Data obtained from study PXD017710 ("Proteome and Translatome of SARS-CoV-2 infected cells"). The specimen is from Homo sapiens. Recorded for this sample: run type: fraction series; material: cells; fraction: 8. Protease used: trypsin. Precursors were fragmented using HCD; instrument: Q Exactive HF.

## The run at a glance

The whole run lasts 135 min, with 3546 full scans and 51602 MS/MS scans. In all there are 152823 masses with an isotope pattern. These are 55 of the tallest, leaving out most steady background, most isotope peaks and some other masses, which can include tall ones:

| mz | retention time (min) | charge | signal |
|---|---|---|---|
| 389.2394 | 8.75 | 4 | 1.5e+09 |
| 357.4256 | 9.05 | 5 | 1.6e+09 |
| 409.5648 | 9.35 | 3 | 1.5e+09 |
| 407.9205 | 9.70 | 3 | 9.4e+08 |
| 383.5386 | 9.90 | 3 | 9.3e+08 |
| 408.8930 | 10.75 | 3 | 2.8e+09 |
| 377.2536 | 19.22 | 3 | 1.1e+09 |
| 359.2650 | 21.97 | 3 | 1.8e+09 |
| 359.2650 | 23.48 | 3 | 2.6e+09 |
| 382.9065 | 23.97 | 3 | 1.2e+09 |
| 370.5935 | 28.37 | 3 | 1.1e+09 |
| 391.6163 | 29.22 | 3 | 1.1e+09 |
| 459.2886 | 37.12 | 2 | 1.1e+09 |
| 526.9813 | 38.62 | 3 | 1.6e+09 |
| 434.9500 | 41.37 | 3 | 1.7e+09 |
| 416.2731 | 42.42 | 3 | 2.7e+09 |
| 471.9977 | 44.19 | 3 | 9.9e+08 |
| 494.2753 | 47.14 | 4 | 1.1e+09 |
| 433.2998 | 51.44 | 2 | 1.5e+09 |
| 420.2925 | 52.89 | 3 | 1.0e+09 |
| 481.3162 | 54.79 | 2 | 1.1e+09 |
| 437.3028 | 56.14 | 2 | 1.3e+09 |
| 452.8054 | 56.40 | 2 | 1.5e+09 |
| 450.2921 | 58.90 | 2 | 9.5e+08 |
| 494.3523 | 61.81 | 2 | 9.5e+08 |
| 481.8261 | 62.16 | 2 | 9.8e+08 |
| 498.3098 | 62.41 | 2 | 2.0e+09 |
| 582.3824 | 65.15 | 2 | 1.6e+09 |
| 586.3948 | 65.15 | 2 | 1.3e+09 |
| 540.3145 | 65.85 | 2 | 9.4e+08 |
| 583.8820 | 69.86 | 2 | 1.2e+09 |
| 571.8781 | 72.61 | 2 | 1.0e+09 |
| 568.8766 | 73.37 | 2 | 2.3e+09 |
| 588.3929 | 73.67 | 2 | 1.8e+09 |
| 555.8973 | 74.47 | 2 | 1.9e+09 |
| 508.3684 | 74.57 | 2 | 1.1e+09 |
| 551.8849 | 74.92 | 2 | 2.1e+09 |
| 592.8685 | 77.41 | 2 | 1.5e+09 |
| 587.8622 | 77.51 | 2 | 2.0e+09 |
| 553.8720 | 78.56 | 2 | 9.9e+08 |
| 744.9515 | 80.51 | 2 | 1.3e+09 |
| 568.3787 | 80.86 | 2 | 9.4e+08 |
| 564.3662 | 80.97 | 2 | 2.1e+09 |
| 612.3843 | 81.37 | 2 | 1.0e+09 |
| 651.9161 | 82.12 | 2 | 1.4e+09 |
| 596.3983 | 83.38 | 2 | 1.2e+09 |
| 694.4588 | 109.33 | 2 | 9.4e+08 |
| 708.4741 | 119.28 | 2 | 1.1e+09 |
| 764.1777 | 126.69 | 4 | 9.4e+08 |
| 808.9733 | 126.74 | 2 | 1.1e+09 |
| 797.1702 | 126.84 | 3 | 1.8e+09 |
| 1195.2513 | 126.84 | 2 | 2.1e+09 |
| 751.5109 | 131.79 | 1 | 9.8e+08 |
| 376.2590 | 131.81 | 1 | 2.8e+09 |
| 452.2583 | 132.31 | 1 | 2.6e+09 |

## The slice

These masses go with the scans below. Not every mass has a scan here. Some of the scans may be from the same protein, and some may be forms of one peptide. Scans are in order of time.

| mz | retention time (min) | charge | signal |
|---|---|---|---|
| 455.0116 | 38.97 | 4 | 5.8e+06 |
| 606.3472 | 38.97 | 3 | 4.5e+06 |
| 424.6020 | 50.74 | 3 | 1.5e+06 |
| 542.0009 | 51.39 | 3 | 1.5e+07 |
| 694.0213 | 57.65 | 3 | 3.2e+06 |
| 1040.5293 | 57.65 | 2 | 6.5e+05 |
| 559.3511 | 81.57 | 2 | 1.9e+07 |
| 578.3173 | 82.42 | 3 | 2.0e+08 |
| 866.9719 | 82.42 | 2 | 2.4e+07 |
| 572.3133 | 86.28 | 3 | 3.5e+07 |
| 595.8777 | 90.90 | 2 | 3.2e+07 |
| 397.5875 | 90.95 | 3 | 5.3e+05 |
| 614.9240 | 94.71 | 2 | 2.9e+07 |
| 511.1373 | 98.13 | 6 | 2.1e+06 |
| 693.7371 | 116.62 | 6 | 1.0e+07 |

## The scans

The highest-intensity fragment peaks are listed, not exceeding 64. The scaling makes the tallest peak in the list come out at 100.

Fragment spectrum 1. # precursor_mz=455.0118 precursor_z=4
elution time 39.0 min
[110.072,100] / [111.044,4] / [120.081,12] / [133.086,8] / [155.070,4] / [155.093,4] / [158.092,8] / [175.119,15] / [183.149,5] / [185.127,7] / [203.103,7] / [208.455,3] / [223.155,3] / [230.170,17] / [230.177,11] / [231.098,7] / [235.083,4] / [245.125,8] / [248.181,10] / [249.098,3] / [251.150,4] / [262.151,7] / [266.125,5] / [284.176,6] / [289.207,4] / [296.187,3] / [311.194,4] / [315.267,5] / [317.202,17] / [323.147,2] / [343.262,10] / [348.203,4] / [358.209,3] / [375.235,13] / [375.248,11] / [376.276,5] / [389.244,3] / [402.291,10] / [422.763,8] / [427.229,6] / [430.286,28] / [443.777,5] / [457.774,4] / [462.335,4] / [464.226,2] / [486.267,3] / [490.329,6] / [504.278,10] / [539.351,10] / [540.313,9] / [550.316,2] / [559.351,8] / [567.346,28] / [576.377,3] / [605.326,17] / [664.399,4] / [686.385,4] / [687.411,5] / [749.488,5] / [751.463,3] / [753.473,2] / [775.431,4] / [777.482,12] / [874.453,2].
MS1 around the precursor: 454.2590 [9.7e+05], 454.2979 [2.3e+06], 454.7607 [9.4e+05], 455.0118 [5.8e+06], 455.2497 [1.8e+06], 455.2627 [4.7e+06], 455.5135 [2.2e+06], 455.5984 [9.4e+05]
Peptide: (tmt)-SLHPIHQGITELSR
Est. probability: 0.99
From: Kinetochore-associated protein DSN1 homolog (DSN1, Q9H410)
What each peak is:
[110.072,100] <immonium H> / [111.044,4] <?> / [120.081,12] <?> / [133.086,8] <?> / [155.070,4] <?> / [155.093,4] <?> / [158.092,8] <y(1)-NH3> / [175.119,15] <y(1)> / [183.149,5] <?> / [185.127,7] <?> / [203.103,7] <internal TE-CO> / [208.455,3] <?> / [223.155,3] <internal LH-CO> / [230.170,17] <intact tag> / [230.177,11] <?> / [231.098,7] <internal TE> / [235.083,4] <?> / [245.125,8] <y(2)-NH3> / [248.181,10] <?> / [249.098,3] <?> / [251.150,4] <internal LH> / [262.151,7] <y(2)> / [266.125,5] <internal HQ> / [284.176,6] <b(3) 2+> / [289.207,4] <a(1)> / [296.187,3] <?> / [311.194,4] <?> / [315.267,5] <?> / [317.202,17] <b(1)> / [323.147,2] <internal HQG> / [343.262,10] <?> / [348.203,4] <b(7) 3+> / [358.209,3] <y(3)-NH3> / [375.235,13] <y(3)> / [375.248,11] <?> / [376.276,5] <?> / [389.244,3] <b(5) 2+> / [402.291,10] <a(2)> / [422.763,8] <?> / [427.229,6] <?> / [430.286,28] <b(2)> / [443.777,5] <?> / [457.774,4] <b(6) 2+> / [462.335,4] <?> / [464.226,2] <?> / [486.267,3] <y(4)-H2O> / [490.329,6] <?> / [504.278,10] <y(4)> / [539.351,10] <a(3)> / [540.313,9] <?> / [550.316,2] <b(8) 2+> / [559.351,8] <?> / [567.346,28] <b(3)> / [576.377,3] <?> / [605.326,17] <y(5)> / [664.399,4] <b(4)> / [686.385,4] <?> / [687.411,5] <?> / [749.488,5] <a(5)> / [751.463,3] <?> / [753.473,2] <?> / [775.431,4] <y(7)> / [777.482,12] <b(5)> / [874.453,2] <?>.

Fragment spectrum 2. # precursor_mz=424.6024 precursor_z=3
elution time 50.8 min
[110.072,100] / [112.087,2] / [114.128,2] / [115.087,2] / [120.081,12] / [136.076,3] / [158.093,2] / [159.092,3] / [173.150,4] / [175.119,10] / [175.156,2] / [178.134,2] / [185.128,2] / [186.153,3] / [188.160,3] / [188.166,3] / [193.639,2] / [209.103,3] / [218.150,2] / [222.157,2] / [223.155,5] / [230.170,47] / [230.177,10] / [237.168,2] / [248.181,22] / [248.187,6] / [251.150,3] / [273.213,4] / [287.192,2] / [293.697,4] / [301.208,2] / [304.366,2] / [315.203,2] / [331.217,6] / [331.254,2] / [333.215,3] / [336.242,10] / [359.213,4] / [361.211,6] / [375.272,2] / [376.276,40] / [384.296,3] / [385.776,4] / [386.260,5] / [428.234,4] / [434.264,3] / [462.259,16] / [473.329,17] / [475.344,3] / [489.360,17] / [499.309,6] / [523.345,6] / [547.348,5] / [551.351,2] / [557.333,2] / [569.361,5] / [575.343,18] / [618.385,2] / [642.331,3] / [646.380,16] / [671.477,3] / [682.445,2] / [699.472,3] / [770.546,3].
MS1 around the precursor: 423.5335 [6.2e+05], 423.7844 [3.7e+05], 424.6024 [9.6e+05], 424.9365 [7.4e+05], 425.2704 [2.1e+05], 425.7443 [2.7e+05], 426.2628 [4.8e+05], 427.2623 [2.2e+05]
Peptide: (tmt)-MTLAHIK(tmt)
Est. probability: 0.98
From: MHC class I polypeptide-related sequence A (MICA, Q29983)
What each peak is:
[110.072,100] <immonium H> / [112.087,2] <?> / [114.128,2] <?> / [115.087,2] <?> / [120.081,12] <?> / [136.076,3] <?> / [158.093,2] <?> / [159.092,3] <?> / [173.150,4] <?> / [175.119,10] <?> / [175.156,2] <?> / [178.134,2] <?> / [185.128,2] <internal LA> / [186.153,3] <?> / [188.160,3] <?> / [188.166,3] <?> / [193.639,2] <?> / [209.103,3] <internal AH> / [218.150,2] <?> / [222.157,2] <?> / [223.155,5] <internal HI-CO> / [230.170,47] <intact tag> / [230.177,10] <?> / [237.168,2] <?> / [248.181,22] <?> / [248.187,6] <?> / [251.150,3] <internal HI> / [273.213,4] <?> / [287.192,2] <?> / [293.697,4] <?> / [301.208,2] <?> / [304.366,2] <?> / [315.203,2] <?> / [331.217,6] <?> / [331.254,2] <?> / [333.215,3] <a(1)> / [336.242,10] <?> / [359.213,4] <?> / [361.211,6] <b(1)> / [375.272,2] <?> / [376.276,40] <y(1)> / [384.296,3] <?> / [385.776,4] <?> / [386.260,5] <?> / [428.234,4] <?> / [434.264,3] <a(2)> / [462.259,16] <b(2)> / [473.329,17] <?> / [475.344,3] <?> / [489.360,17] <y(2)> / [499.309,6] <?> / [523.345,6] <?> / [547.348,5] <a(3)> / [551.351,2] <?> / [557.333,2] <b(3)-H2O> / [569.361,5] <?> / [575.343,18] <b(3)> / [618.385,2] <a(4)> / [642.331,3] <?> / [646.380,16] <b(4)> / [671.477,3] <?> / [682.445,2] <?> / [699.472,3] <?> / [770.546,3] <?>.

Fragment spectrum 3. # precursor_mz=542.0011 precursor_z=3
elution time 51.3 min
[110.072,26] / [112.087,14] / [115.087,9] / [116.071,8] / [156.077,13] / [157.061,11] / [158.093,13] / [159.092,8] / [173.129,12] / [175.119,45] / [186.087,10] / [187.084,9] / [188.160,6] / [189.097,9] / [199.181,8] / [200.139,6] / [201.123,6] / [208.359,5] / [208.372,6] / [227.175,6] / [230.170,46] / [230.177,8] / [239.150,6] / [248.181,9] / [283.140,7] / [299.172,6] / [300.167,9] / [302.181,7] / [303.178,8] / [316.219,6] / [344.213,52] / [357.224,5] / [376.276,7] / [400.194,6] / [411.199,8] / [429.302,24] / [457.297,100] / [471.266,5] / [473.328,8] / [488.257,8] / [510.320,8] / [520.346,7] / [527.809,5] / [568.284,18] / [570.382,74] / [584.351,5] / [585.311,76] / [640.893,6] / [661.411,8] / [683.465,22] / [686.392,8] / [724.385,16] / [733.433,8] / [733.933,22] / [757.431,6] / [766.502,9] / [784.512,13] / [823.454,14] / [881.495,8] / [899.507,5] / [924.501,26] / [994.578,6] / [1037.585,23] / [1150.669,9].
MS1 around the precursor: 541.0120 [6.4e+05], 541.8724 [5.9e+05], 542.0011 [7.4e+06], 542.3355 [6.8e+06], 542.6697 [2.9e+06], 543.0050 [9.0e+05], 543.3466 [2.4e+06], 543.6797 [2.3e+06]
Peptide: (tmt)-NLIITVRPANQR
Est. probability: 0.99
From: Partitioning defective 6 homolog beta (PARD6B, Q9BYG5)
What each peak is:
[110.072,26] <?> / [112.087,14] <immonium R-NH3> / [115.087,9] <?> / [116.071,8] <?> / [156.077,13] <?> / [157.061,11] <?> / [158.093,13] <y(1)-NH3> / [159.092,8] <?> / [173.129,12] <internal TV-CO> / [175.119,45] <y(1)> / [186.087,10] <internal AN> / [187.084,9] <?> / [188.160,6] <?> / [189.097,9] <?> / [199.181,8] <internal LI-CO> / [200.139,6] <?> / [201.123,6] <internal TV> / [208.359,5] <?> / [208.372,6] <?> / [227.175,6] <internal LI> / [230.170,46] <intact tag> / [230.177,8] <?> / [239.150,6] <?> / [248.181,9] <?> / [283.140,7] <internal PAN> / [299.172,6] <?> / [300.167,9] <?> / [302.181,7] <?> / [303.178,8] <y(2)> / [316.219,6] <a(1)> / [344.213,52] <b(1)> / [357.224,5] <internal TVR> / [376.276,7] <?> / [400.194,6] <y(3)-NH3> / [411.199,8] <internal PANQ> / [429.302,24] <a(2)> / [457.297,100] <b(2)> / [471.266,5] <y(8) 2+> / [473.328,8] <?> / [488.257,8] <y(4)> / [510.320,8] <?> / [520.346,7] <b(7) 2+> / [527.809,5] <y(9) 2+> / [568.284,18] <y(5)-NH3> / [570.382,74] <b(3)> / [584.351,5] <y(10) 2+> / [585.311,76] <y(5)> / [640.893,6] <y(11) 2+> / [661.411,8] <b(10) 2+> / [683.465,22] <b(4)> / [686.392,8] <?> / [724.385,16] <y(6)-NH3> / [733.433,8] <?> / [733.933,22] <?> / [757.431,6] <?> / [766.502,9] <b(5)-H2O> / [784.512,13] <b(5)> / [823.454,14] <y(7)-NH3> / [881.495,8] <?> / [899.507,5] <?> / [924.501,26] <y(8)-NH3> / [994.578,6] <?> / [1037.585,23] <y(9)-NH3> / [1150.669,9] <y(10)-NH3>.

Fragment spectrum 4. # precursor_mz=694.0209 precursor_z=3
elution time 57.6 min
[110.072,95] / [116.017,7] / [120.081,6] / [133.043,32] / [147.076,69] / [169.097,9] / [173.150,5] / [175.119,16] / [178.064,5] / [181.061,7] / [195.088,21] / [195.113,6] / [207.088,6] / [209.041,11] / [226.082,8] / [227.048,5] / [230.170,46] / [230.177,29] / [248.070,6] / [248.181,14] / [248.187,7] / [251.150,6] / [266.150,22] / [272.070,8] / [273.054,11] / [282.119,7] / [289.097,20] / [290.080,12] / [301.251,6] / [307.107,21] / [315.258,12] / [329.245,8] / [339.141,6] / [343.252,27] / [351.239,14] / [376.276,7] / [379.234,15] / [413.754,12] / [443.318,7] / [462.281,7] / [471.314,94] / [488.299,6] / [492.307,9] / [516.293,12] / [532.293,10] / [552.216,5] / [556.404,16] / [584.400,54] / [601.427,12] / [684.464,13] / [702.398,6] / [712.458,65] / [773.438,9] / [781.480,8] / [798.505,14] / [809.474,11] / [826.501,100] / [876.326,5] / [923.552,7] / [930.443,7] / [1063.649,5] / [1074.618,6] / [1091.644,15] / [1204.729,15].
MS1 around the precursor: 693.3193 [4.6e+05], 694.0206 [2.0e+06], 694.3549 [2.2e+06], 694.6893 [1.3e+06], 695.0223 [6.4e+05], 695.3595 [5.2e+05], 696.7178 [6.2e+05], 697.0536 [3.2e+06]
Peptide: (tmt)-LQLQNPPAIHGSGSGSC(cam)Q
Est. probability: 0.99
From: Kinetochore-associated protein DSN1 homolog (DSN1, Q9H410)
What each peak is:
[110.072,95] <immonium H> / [116.017,7] <?> / [120.081,6] <?> / [133.043,32] <immonium C(cam)> / [147.076,69] <y(1)> / [169.097,9] <internal PA> / [173.150,5] <?> / [175.119,16] <?> / [178.064,5] <?> / [181.061,7] <?> / [195.088,21] <internal HG> / [195.113,6] <internal PP> / [207.088,6] <?> / [209.041,11] <?> / [226.082,8] <?> / [227.048,5] <?> / [230.170,46] <intact tag> / [230.177,29] <?> / [248.070,6] <internal SC(cam)> / [248.181,14] <?> / [248.187,7] <?> / [251.150,6] <internal IH> / [266.150,22] <internal PPA> / [272.070,8] <?> / [273.054,11] <?> / [282.119,7] <internal HGS> / [289.097,20] <y(2)-H2O> / [290.080,12] <y(2)-NH3> / [301.251,6] <?> / [307.107,21] <y(2)> / [315.258,12] <a(1)> / [329.245,8] <?> / [339.141,6] <internal HGSG> / [343.252,27] <b(1)> / [351.239,14] <?> / [376.276,7] <?> / [379.234,15] <internal PPAI> / [413.754,12] <?> / [443.318,7] <a(2)> / [462.281,7] <?> / [471.314,94] <b(2)> / [488.299,6] <?> / [492.307,9] <?> / [516.293,12] <internal PPAIH> / [532.293,10] <?> / [552.216,5] <?> / [556.404,16] <a(3)> / [584.400,54] <b(3)> / [601.427,12] <?> / [684.464,13] <a(4)> / [702.398,6] <?> / [712.458,65] <b(4)> / [773.438,9] <?> / [781.480,8] <?> / [798.505,14] <a(5)> / [809.474,11] <b(5)-NH3> / [826.501,100] <b(5)> / [876.326,5] <y(9)> / [923.552,7] <b(6)> / [930.443,7] <?> / [1063.649,5] <a(8)> / [1074.618,6] <b(8)-NH3> / [1091.644,15] <b(8)> / [1204.729,15] <b(9)>.

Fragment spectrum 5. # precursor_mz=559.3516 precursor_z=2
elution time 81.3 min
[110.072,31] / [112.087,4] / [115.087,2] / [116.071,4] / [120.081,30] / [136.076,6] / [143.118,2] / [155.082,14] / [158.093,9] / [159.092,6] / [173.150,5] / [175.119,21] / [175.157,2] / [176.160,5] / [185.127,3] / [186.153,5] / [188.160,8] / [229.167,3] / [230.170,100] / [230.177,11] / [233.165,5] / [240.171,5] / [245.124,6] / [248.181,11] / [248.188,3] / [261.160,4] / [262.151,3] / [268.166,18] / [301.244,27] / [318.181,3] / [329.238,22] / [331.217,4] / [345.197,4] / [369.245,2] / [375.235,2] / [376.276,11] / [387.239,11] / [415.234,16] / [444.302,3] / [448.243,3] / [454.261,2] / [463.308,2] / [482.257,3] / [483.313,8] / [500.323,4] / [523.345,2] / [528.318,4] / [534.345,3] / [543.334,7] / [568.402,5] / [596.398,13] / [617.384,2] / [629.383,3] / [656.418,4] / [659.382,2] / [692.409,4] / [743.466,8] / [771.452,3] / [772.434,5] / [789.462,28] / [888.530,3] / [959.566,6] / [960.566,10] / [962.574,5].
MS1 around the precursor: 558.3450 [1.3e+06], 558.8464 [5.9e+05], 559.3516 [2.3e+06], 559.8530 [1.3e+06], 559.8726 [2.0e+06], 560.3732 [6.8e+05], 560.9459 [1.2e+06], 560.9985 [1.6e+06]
Peptide: (tmt)-VPGIFISR
Est. probability: 0.99
From: Partitioning defective 6 homolog beta (PARD6B, Q9BYG5) (or a close relative)
What each peak is:
[110.072,31] <?> / [112.087,4] <immonium R-NH3> / [115.087,2] <?> / [116.071,4] <?> / [120.081,30] <immonium F> / [136.076,6] <?> / [143.118,2] <?> / [155.082,14] <?> / [158.093,9] <y(1)-NH3> / [159.092,6] <?> / [173.150,5] <?> / [175.119,21] <y(1)> / [175.157,2] <?> / [176.160,5] <?> / [185.127,3] <?> / [186.153,5] <?> / [188.160,8] <?> / [229.167,3] <?> / [230.170,100] <intact tag> / [230.177,11] <?> / [233.165,5] <?> / [240.171,5] <?> / [245.124,6] <y(2)-NH3> / [248.181,11] <?> / [248.188,3] <?> / [261.160,4] <?> / [262.151,3] <y(2)> / [268.166,18] <internal PGI> / [301.244,27] <a(1)> / [318.181,3] <internal GIF> / [329.238,22] <b(1)> / [331.217,4] <?> / [345.197,4] <?> / [369.245,2] <?> / [375.235,2] <y(3)> / [376.276,11] <?> / [387.239,11] <?> / [415.234,16] <internal PGIF> / [444.302,3] <?> / [448.243,3] <?> / [454.261,2] <?> / [463.308,2] <?> / [482.257,3] <?> / [483.313,8] <b(3)> / [500.323,4] <?> / [523.345,2] <?> / [528.318,4] <internal PGIFI> / [534.345,3] <?> / [543.334,7] <?> / [568.402,5] <a(4)> / [596.398,13] <b(4)> / [617.384,2] <?> / [629.383,3] <?> / [656.418,4] <?> / [659.382,2] <?> / [692.409,4] <y(6)> / [743.466,8] <b(5)> / [771.452,3] <y(7)-H2O> / [772.434,5] <y(7)-NH3> / [789.462,28] <y(7)> / [888.530,3] <?> / [959.566,6] <?> / [960.566,10] <?> / [962.574,5] <?>.

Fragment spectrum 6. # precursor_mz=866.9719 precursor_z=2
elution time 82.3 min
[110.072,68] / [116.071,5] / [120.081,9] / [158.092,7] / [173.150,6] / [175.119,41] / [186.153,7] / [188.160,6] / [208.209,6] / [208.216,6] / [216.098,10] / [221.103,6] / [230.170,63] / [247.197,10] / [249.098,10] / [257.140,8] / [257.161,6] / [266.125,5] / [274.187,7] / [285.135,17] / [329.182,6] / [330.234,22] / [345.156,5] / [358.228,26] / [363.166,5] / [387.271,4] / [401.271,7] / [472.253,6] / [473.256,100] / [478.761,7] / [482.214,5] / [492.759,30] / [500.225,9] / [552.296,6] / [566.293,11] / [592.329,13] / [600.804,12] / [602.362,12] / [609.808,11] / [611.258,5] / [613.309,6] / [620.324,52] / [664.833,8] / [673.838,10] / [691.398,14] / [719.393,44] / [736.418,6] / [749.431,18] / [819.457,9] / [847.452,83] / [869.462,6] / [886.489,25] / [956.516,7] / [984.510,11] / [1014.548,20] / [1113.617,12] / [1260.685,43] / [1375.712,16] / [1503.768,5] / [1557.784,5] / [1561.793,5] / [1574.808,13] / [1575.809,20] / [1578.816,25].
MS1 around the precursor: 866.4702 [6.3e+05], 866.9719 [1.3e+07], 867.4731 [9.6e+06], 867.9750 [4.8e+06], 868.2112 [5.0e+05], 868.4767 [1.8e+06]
Peptide: (tmt)-QDFVQHFSQIVR
Est. probability: 0.99
From: Farnesyl pyrophosphate synthase (FDPS, P14324)
What each peak is:
[110.072,68] <immonium H> / [116.071,5] <?> / [120.081,9] <immonium F> / [158.092,7] <y(1)-NH3> / [173.150,6] <?> / [175.119,41] <y(1)> / [186.153,7] <?> / [188.160,6] <?> / [208.209,6] <?> / [208.216,6] <?> / [216.098,10] <internal SQ> / [221.103,6] <?> / [230.170,63] <intact tag> / [247.197,10] <?> / [249.098,10] <?> / [257.140,8] <internal HF-CO> / [257.161,6] <y(2)-NH3> / [266.125,5] <internal QH> / [274.187,7] <y(2)> / [285.135,17] <internal HF> / [329.182,6] <internal SQI> / [330.234,22] <a(1)> / [345.156,5] <internal FSQ-H2O> / [358.228,26] <b(1)> / [363.166,5] <internal FSQ> / [387.271,4] <y(3)> / [401.271,7] <?> / [472.253,6] <?> / [473.256,100] <b(2)> / [478.761,7] <?> / [482.214,5] <?> / [492.759,30] <b(6) 2+> / [500.225,9] <internal QHFS> / [552.296,6] <?> / [566.293,11] <b(7) 2+> / [592.329,13] <a(3)> / [600.804,12] <b(8)-H2O 2+> / [602.362,12] <y(5)> / [609.808,11] <b(8) 2+> / [611.258,5] <?> / [613.309,6] <?> / [620.324,52] <b(3)> / [664.833,8] <b(9)-H2O 2+> / [673.838,10] <b(9) 2+> / [691.398,14] <a(4)> / [719.393,44] <b(4)> / [736.418,6] <?> / [749.431,18] <y(6)> / [819.457,9] <a(5)> / [847.452,83] <b(5)> / [869.462,6] <y(7)-NH3> / [886.489,25] <y(7)> / [956.516,7] <a(6)> / [984.510,11] <b(6)> / [1014.548,20] <y(8)> / [1113.617,12] <y(9)> / [1260.685,43] <y(10)> / [1375.712,16] <y(11)> / [1503.768,5] <?> / [1557.784,5] <?> / [1561.793,5] <?> / [1574.808,13] <?> / [1575.809,20] <?> / [1578.816,25] <?>.

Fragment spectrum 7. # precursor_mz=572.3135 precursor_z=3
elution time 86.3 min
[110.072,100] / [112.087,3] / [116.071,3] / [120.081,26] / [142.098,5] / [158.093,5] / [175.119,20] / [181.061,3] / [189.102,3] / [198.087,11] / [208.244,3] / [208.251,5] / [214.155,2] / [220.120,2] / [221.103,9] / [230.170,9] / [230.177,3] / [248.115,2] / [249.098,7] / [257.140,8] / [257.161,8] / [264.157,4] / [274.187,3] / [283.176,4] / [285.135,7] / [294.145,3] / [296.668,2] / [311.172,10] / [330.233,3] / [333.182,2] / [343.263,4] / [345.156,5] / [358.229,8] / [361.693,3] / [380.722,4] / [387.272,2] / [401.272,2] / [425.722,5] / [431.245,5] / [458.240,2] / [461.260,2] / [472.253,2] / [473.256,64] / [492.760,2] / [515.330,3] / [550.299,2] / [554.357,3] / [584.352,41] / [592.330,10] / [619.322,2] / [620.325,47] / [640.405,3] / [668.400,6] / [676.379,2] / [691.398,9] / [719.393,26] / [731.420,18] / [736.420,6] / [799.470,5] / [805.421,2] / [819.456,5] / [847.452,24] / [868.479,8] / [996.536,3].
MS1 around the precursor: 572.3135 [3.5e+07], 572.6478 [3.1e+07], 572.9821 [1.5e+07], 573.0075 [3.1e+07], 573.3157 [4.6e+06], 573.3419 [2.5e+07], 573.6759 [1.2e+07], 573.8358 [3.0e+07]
Relative to scan 6, this peptide measures about 18.01 Da lighter. Recurring here: that scan's b(2), b(3), b(4), b(5), b(6) 2+, y(1), y(2) and y(3). Shifted by that mass: that scan's y(5) to 584.352, y(6) to 731.420, y(7) to 868.479, y(8) to 996.536.
Peptide: (tmt)-QDFVQHFS(-h2o)QIVR
Est. probability: 0.90
From: Farnesyl pyrophosphate synthase (FDPS, P14324)
What each peak is:
[110.072,100] <immonium H> / [112.087,3] <immonium R-NH3> / [116.071,3] <?> / [120.081,26] <immonium F> / [142.098,5] <?> / [158.093,5] <y(1)-NH3> / [175.119,20] <y(1)> / [181.061,3] <?> / [189.102,3] <?> / [198.087,11] <internal S(-h2o)Q> / [208.244,3] <?> / [208.251,5] <?> / [214.155,2] <?> / [220.120,2] <?> / [221.103,9] <?> / [230.170,9] <intact tag> / [230.177,3] <?> / [248.115,2] <?> / [249.098,7] <?> / [257.140,8] <internal HF-CO> / [257.161,8] <y(2)-NH3> / [264.157,4] <?> / [274.187,3] <y(2)> / [283.176,4] <?> / [285.135,7] <internal HF> / [294.145,3] <?> / [296.668,2] <?> / [311.172,10] <internal S(-h2o)QI> / [330.233,3] <a(1)> / [333.182,2] <?> / [343.263,4] <?> / [345.156,5] <internal FS(-h2o)Q> / [358.229,8] <b(1)> / [361.693,3] <?> / [380.722,4] <?> / [387.272,2] <y(3)> / [401.272,2] <?> / [425.722,5] <?> / [431.245,5] <?> / [458.240,2] <internal FS(-h2o)QI> / [461.260,2] <?> / [472.253,2] <?> / [473.256,64] <b(2)> / [492.760,2] <b(6) 2+> / [515.330,3] <y(4)> / [550.299,2] <?> / [554.357,3] <?> / [584.352,41] <y(5)> / [592.330,10] <a(3)> / [619.322,2] <?> / [620.325,47] <b(3)> / [640.405,3] <?> / [668.400,6] <?> / [676.379,2] <?> / [691.398,9] <a(4)> / [719.393,26] <b(4)> / [731.420,18] <y(6)> / [736.420,6] <?> / [799.470,5] <?> / [805.421,2] <?> / [819.456,5] <a(5)> / [847.452,24] <b(5)> / [868.479,8] <y(7)> / [996.536,3] <y(8)>.

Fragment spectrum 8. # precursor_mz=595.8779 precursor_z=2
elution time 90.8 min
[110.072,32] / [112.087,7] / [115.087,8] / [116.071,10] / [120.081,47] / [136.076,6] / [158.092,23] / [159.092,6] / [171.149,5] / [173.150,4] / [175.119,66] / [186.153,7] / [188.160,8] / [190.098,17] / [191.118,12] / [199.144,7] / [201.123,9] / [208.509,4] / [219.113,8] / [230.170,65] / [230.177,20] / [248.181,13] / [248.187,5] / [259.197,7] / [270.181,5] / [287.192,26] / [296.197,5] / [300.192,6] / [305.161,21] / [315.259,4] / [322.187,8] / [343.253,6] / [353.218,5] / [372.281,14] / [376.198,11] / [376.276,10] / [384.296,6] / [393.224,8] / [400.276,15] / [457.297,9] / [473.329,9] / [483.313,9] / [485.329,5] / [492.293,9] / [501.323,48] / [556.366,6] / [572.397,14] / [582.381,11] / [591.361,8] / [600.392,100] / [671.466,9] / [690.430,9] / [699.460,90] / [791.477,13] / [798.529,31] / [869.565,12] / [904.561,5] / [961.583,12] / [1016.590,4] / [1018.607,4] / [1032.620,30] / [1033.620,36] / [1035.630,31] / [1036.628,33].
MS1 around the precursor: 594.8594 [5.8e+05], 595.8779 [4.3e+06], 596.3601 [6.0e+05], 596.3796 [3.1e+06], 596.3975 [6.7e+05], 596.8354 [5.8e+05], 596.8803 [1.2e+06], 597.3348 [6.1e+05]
Peptide: (tmt)-GLTVVVAFR
Est. probability: 0.99
From: Farnesyl pyrophosphate synthase (FDPS, P14324)
What each peak is:
[110.072,32] <?> / [112.087,7] <immonium R-NH3> / [115.087,8] <?> / [116.071,10] <?> / [120.081,47] <immonium F> / [136.076,6] <?> / [158.092,23] <y(1)-NH3> / [159.092,6] <?> / [171.149,5] <internal VV-CO> / [173.150,4] <?> / [175.119,66] <y(1)> / [186.153,7] <?> / [188.160,8] <?> / [190.098,17] <?> / [191.118,12] <internal AF-CO> / [199.144,7] <internal VV> / [201.123,9] <internal TV> / [208.509,4] <?> / [219.113,8] <internal AF> / [230.170,65] <intact tag> / [230.177,20] <?> / [248.181,13] <?> / [248.187,5] <?> / [259.197,7] <a(1)> / [270.181,5] <internal VVA> / [287.192,26] <b(1)> / [296.197,5] <?> / [300.192,6] <internal TVV> / [305.161,21] <y(2)-NH3> / [315.259,4] <?> / [322.187,8] <y(2)> / [343.253,6] <?> / [353.218,5] <?> / [372.281,14] <a(2)> / [376.198,11] <y(3)-NH3> / [376.276,10] <?> / [384.296,6] <?> / [393.224,8] <y(3)> / [400.276,15] <b(2)> / [457.297,9] <?> / [473.329,9] <a(3)> / [483.313,9] <b(3)-H2O> / [485.329,5] <?> / [492.293,9] <y(4)> / [501.323,48] <b(3)> / [556.366,6] <?> / [572.397,14] <a(4)> / [582.381,11] <b(4)-H2O> / [591.361,8] <y(5)> / [600.392,100] <b(4)> / [671.466,9] <a(5)> / [690.430,9] <y(6)> / [699.460,90] <b(5)> / [791.477,13] <y(7)> / [798.529,31] <b(6)> / [869.565,12] <b(7)> / [904.561,5] <y(8)> / [961.583,12] <?> / [1016.590,4] <?> / [1018.607,4] <?> / [1032.620,30] <?> / [1033.620,36] <?> / [1035.630,31] <?> / [1036.628,33] <?>.

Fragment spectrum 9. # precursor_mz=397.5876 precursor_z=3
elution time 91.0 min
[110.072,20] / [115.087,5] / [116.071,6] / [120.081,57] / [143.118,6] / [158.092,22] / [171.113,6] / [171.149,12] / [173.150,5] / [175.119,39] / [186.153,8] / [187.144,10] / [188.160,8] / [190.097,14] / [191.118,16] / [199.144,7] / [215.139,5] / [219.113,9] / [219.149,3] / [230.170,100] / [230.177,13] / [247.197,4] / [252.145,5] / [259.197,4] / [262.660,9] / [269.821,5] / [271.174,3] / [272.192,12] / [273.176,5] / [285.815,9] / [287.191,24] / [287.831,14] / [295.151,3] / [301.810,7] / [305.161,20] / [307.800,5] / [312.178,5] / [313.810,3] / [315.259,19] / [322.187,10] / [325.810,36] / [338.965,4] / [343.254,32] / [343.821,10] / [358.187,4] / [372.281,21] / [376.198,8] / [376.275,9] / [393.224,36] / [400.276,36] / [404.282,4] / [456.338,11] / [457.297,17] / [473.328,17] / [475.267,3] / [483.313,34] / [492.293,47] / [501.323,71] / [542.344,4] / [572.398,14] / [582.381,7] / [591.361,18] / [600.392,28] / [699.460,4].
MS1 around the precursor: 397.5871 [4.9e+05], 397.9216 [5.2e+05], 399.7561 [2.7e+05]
The same neutral mass as scan 8, in a different charge state and at about the same time. Recurring here: that scan's b(3), b(4), b(5), y(1), y(2), y(3), y(4) and y(5).
Peptide: (tmt)-GLTVVVAFR
Est. probability: 0.99
From: Farnesyl pyrophosphate synthase (FDPS, P14324)
What each peak is:
[110.072,20] <?> / [115.087,5] <?> / [116.071,6] <?> / [120.081,57] <immonium F> / [143.118,6] <internal VA-CO> / [158.092,22] <y(1)-NH3> / [171.113,6] <internal VA> / [171.149,12] <internal VV-CO> / [173.150,5] <?> / [175.119,39] <y(1)> / [186.153,8] <?> / [187.144,10] <internal LT-CO> / [188.160,8] <?> / [190.097,14] <?> / [191.118,16] <internal AF-CO> / [199.144,7] <internal VV> / [215.139,5] <internal LT> / [219.113,9] <internal AF> / [219.149,3] <?> / [230.170,100] <intact tag> / [230.177,13] <?> / [247.197,4] <?> / [252.145,5] <?> / [259.197,4] <a(1)> / [262.660,9] <?> / [269.821,5] <?> / [271.174,3] <?> / [272.192,12] <?> / [273.176,5] <?> / [285.815,9] <?> / [287.191,24] <b(1)> / [287.831,14] <?> / [295.151,3] <?> / [301.810,7] <?> / [305.161,20] <y(2)-NH3> / [307.800,5] <?> / [312.178,5] <?> / [313.810,3] <?> / [315.259,19] <?> / [322.187,10] <y(2)> / [325.810,36] <?> / [338.965,4] <?> / [343.254,32] <?> / [343.821,10] <?> / [358.187,4] <?> / [372.281,21] <a(2)> / [376.198,8] <y(3)-NH3> / [376.275,9] <?> / [393.224,36] <y(3)> / [400.276,36] <b(2)> / [404.282,4] <?> / [456.338,11] <?> / [457.297,17] <?> / [473.328,17] <a(3)> / [475.267,3] <y(4)-NH3> / [483.313,34] <b(3)-H2O> / [492.293,47] <y(4)> / [501.323,71] <b(3)> / [542.344,4] <?> / [572.398,14] <a(4)> / [582.381,7] <b(4)-H2O> / [591.361,18] <y(5)> / [600.392,28] <b(4)> / [699.460,4] <b(5)>.

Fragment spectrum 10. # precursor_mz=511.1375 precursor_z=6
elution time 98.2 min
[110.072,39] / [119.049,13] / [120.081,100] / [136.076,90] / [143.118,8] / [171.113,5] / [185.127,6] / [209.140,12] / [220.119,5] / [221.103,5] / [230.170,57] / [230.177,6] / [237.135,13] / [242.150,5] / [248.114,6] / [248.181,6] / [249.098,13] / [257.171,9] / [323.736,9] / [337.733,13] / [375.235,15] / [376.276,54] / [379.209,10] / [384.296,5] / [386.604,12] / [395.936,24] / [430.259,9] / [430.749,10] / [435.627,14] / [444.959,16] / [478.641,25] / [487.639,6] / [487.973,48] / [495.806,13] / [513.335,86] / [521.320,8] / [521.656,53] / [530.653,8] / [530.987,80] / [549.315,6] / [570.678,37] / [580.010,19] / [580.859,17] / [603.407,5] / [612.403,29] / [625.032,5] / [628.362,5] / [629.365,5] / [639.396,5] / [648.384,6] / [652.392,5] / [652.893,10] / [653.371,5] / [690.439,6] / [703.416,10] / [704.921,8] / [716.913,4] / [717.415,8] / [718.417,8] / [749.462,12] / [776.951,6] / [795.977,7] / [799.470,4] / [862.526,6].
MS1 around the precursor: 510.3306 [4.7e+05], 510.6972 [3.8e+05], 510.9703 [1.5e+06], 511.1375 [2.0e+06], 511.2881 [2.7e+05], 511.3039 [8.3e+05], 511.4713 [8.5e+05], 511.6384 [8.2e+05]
Peptide: (tmt)-SK(tmt)PGK(tmt)FEEFYGLLQHVHK(tmt) with an M+1 precursor
Est. probability: 0.99
From: Partitioning defective 6 homolog beta (PARD6B, Q9BYG5)
What each peak is:
[110.072,39] <immonium H> / [119.049,13] <?> / [120.081,100] <immonium F> / [136.076,90] <immonium Y> / [143.118,8] <internal GL-CO> / [171.113,5] <internal GL> / [185.127,6] <?> / [209.140,12] <internal HV-CO> / [220.119,5] <?> / [221.103,5] <?> / [230.170,57] <intact tag> / [230.177,6] <?> / [237.135,13] <internal HV> / [242.150,5] <internal LQ> / [248.114,6] <?> / [248.181,6] <?> / [249.098,13] <?> / [257.171,9] <y(2) 2+> / [323.736,9] <?> / [337.733,13] <b(2) 2+> / [375.235,15] <y(4) 2+> / [376.276,54] <y(1)> / [379.209,10] <internal LQH> / [384.296,5] <?> / [386.604,12] <?> / [395.936,24] <b(5) 3+> / [430.259,9] <?> / [430.749,10] <y(5)-NH3 2+> / [435.627,14] <?> / [444.959,16] <b(6) 3+> / [478.641,25] <?> / [487.639,6] <?> / [487.973,48] <b(7) 3+> / [495.806,13] <y(6) 2+> / [513.335,86] <y(2)> / [521.320,8] <?> / [521.656,53] <?> / [530.653,8] <?> / [530.987,80] <b(8) 3+> / [549.315,6] <?> / [570.678,37] <?> / [580.010,19] <b(9) 3+> / [580.859,17] <y(8) 2+> / [603.407,5] <?> / [612.403,29] <y(3)> / [625.032,5] <?> / [628.362,5] <?> / [629.365,5] <?> / [639.396,5] <?> / [648.384,6] <?> / [652.392,5] <?> / [652.893,10] <?> / [653.371,5] <b(11) 3+> / [690.439,6] <?> / [703.416,10] <?> / [704.921,8] <?> / [716.913,4] <?> / [717.415,8] <?> / [718.417,8] <?> / [749.462,12] <y(4)> / [776.951,6] <?> / [795.977,7] <b(8) 2+> / [799.470,4] <?> / [862.526,6] <?>.

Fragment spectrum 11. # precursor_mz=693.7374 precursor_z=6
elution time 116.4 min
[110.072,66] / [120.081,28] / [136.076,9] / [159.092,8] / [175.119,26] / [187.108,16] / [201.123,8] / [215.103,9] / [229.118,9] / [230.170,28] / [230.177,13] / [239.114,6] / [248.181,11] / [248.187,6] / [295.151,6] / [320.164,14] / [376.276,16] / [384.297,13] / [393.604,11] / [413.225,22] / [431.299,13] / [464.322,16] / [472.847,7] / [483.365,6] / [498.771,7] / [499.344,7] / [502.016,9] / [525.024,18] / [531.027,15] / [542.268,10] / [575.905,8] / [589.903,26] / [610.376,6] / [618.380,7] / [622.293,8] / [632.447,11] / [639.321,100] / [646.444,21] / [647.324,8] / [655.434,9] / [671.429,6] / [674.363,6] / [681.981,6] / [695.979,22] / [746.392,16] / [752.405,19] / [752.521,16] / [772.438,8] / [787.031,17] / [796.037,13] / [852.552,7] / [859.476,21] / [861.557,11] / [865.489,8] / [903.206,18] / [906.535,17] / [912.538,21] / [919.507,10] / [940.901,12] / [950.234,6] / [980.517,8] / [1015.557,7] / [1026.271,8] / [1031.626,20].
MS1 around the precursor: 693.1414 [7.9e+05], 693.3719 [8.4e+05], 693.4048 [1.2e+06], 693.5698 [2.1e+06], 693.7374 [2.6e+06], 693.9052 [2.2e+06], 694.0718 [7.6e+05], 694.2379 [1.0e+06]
Peptide: (tmt)-K(tmt)K(tmt)PHIVISMPQDFRPVSSIIDVDILPETHR with an M+2 precursor
Est. probability: 0.99
From: Partitioning defective 6 homolog beta (PARD6B, Q9BYG5)
What each peak is:
[110.072,66] <immonium H> / [120.081,28] <immonium F> / [136.076,9] <?> / [159.092,8] <?> / [175.119,26] <y(1)> / [187.108,16] <internal VS> / [201.123,8] <internal IS> / [215.103,9] <internal DV> / [229.118,9] <internal ID> / [230.170,28] <intact tag> / [230.177,13] <?> / [239.114,6] <internal TH> / [248.181,11] <?> / [248.187,6] <?> / [295.151,6] <y(2)-NH3> / [320.164,14] <y(5) 2+> / [376.276,16] <?> / [384.297,13] <?> / [393.604,11] <b(4) 3+> / [413.225,22] <y(3)> / [431.299,13] <b(5) 3+> / [464.322,16] <b(6) 3+> / [472.847,7] <b(2) 2+> / [483.365,6] <?> / [498.771,7] <?> / [499.344,7] <?> / [502.016,9] <b(7) 3+> / [525.024,18] <?> / [531.027,15] <b(8) 3+> / [542.268,10] <y(4)> / [575.905,8] <?> / [589.903,26] <b(4) 2+> / [610.376,6] <?> / [618.380,7] <?> / [622.293,8] <y(5)-NH3> / [632.447,11] <?> / [639.321,100] <y(5)> / [646.444,21] <b(5) 2+> / [647.324,8] <?> / [655.434,9] <?> / [671.429,6] <?> / [674.363,6] <?> / [681.981,6] <?> / [695.979,22] <b(6) 2+> / [746.392,16] <?> / [752.405,19] <y(6)> / [752.521,16] <b(7) 2+> / [772.438,8] <?> / [787.031,17] <b(8)-H2O 2+> / [796.037,13] <b(8) 2+> / [852.552,7] <b(9)-H2O 2+> / [859.476,21] <?> / [861.557,11] <b(9) 2+> / [865.489,8] <y(7)> / [903.206,18] <?> / [906.535,17] <?> / [912.538,21] <b(18) 3+> / [919.507,10] <?> / [940.901,12] <?> / [950.234,6] <b(19) 3+> / [980.517,8] <y(8)> / [1015.557,7] <?> / [1026.271,8] <b(21) 3+> / [1031.626,20] <b(12) 2+>.

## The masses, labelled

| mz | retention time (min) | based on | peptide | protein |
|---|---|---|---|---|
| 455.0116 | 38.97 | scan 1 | (tmt)-SLHPIHQGITELSR | DSN1 |
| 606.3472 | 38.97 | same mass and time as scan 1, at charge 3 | (tmt)-SLHPIHQGITELSR | DSN1 |
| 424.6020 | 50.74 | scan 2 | (tmt)-MTLAHIK(tmt) | MICA |
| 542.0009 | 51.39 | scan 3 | (tmt)-NLIITVRPANQR | PARD6B |
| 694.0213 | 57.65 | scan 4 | (tmt)-LQLQNPPAIHGSGSGSC(cam)Q | DSN1 |
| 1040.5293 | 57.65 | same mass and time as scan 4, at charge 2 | (tmt)-LQLQNPPAIHGSGSGSC(cam)Q | DSN1 |
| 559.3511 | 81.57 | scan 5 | (tmt)-VPGIFISR | PARD6B (or a close relative) |
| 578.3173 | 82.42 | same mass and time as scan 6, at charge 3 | (tmt)-QDFVQHFSQIVR | FDPS |
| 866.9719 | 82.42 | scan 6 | (tmt)-QDFVQHFSQIVR | FDPS |
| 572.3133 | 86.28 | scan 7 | (tmt)-QDFVQHFS(-h2o)QIVR | FDPS |
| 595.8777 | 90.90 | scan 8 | (tmt)-GLTVVVAFR | FDPS |
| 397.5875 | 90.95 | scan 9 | (tmt)-GLTVVVAFR | FDPS |
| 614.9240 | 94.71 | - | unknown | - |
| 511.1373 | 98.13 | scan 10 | (tmt)-SK(tmt)PGK(tmt)FEEFYGLLQHVHK(tmt) with an M+1 precursor | PARD6B |
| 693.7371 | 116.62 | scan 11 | (tmt)-K(tmt)K(tmt)PHIVISMPQDFRPVSSIIDVDILPETHR with an M+2 precursor | PARD6B |

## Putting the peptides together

- Scans 1 and 4: 2 peptides of Kinetochore-associated protein DSN1 homolog (DSN1, Q9H410). These scans cover residues 109-122 and 339-356 of its 356 residues.
- Scans 3, 5, 10 and 11: 4 peptides of Partitioning defective 6 homolog beta (PARD6B, Q9BYG5). These scans cover residues 35-52, 127-156, 189-196 and 241-252 of its 372 residues. 1 of the peptides could also come from a close relative.
- Scans 6, 7, 8 and 9: 2 peptides of Farnesyl pyrophosphate synthase (FDPS, P14324). These scans cover residues 81-92 and 127-135 of its 419 residues.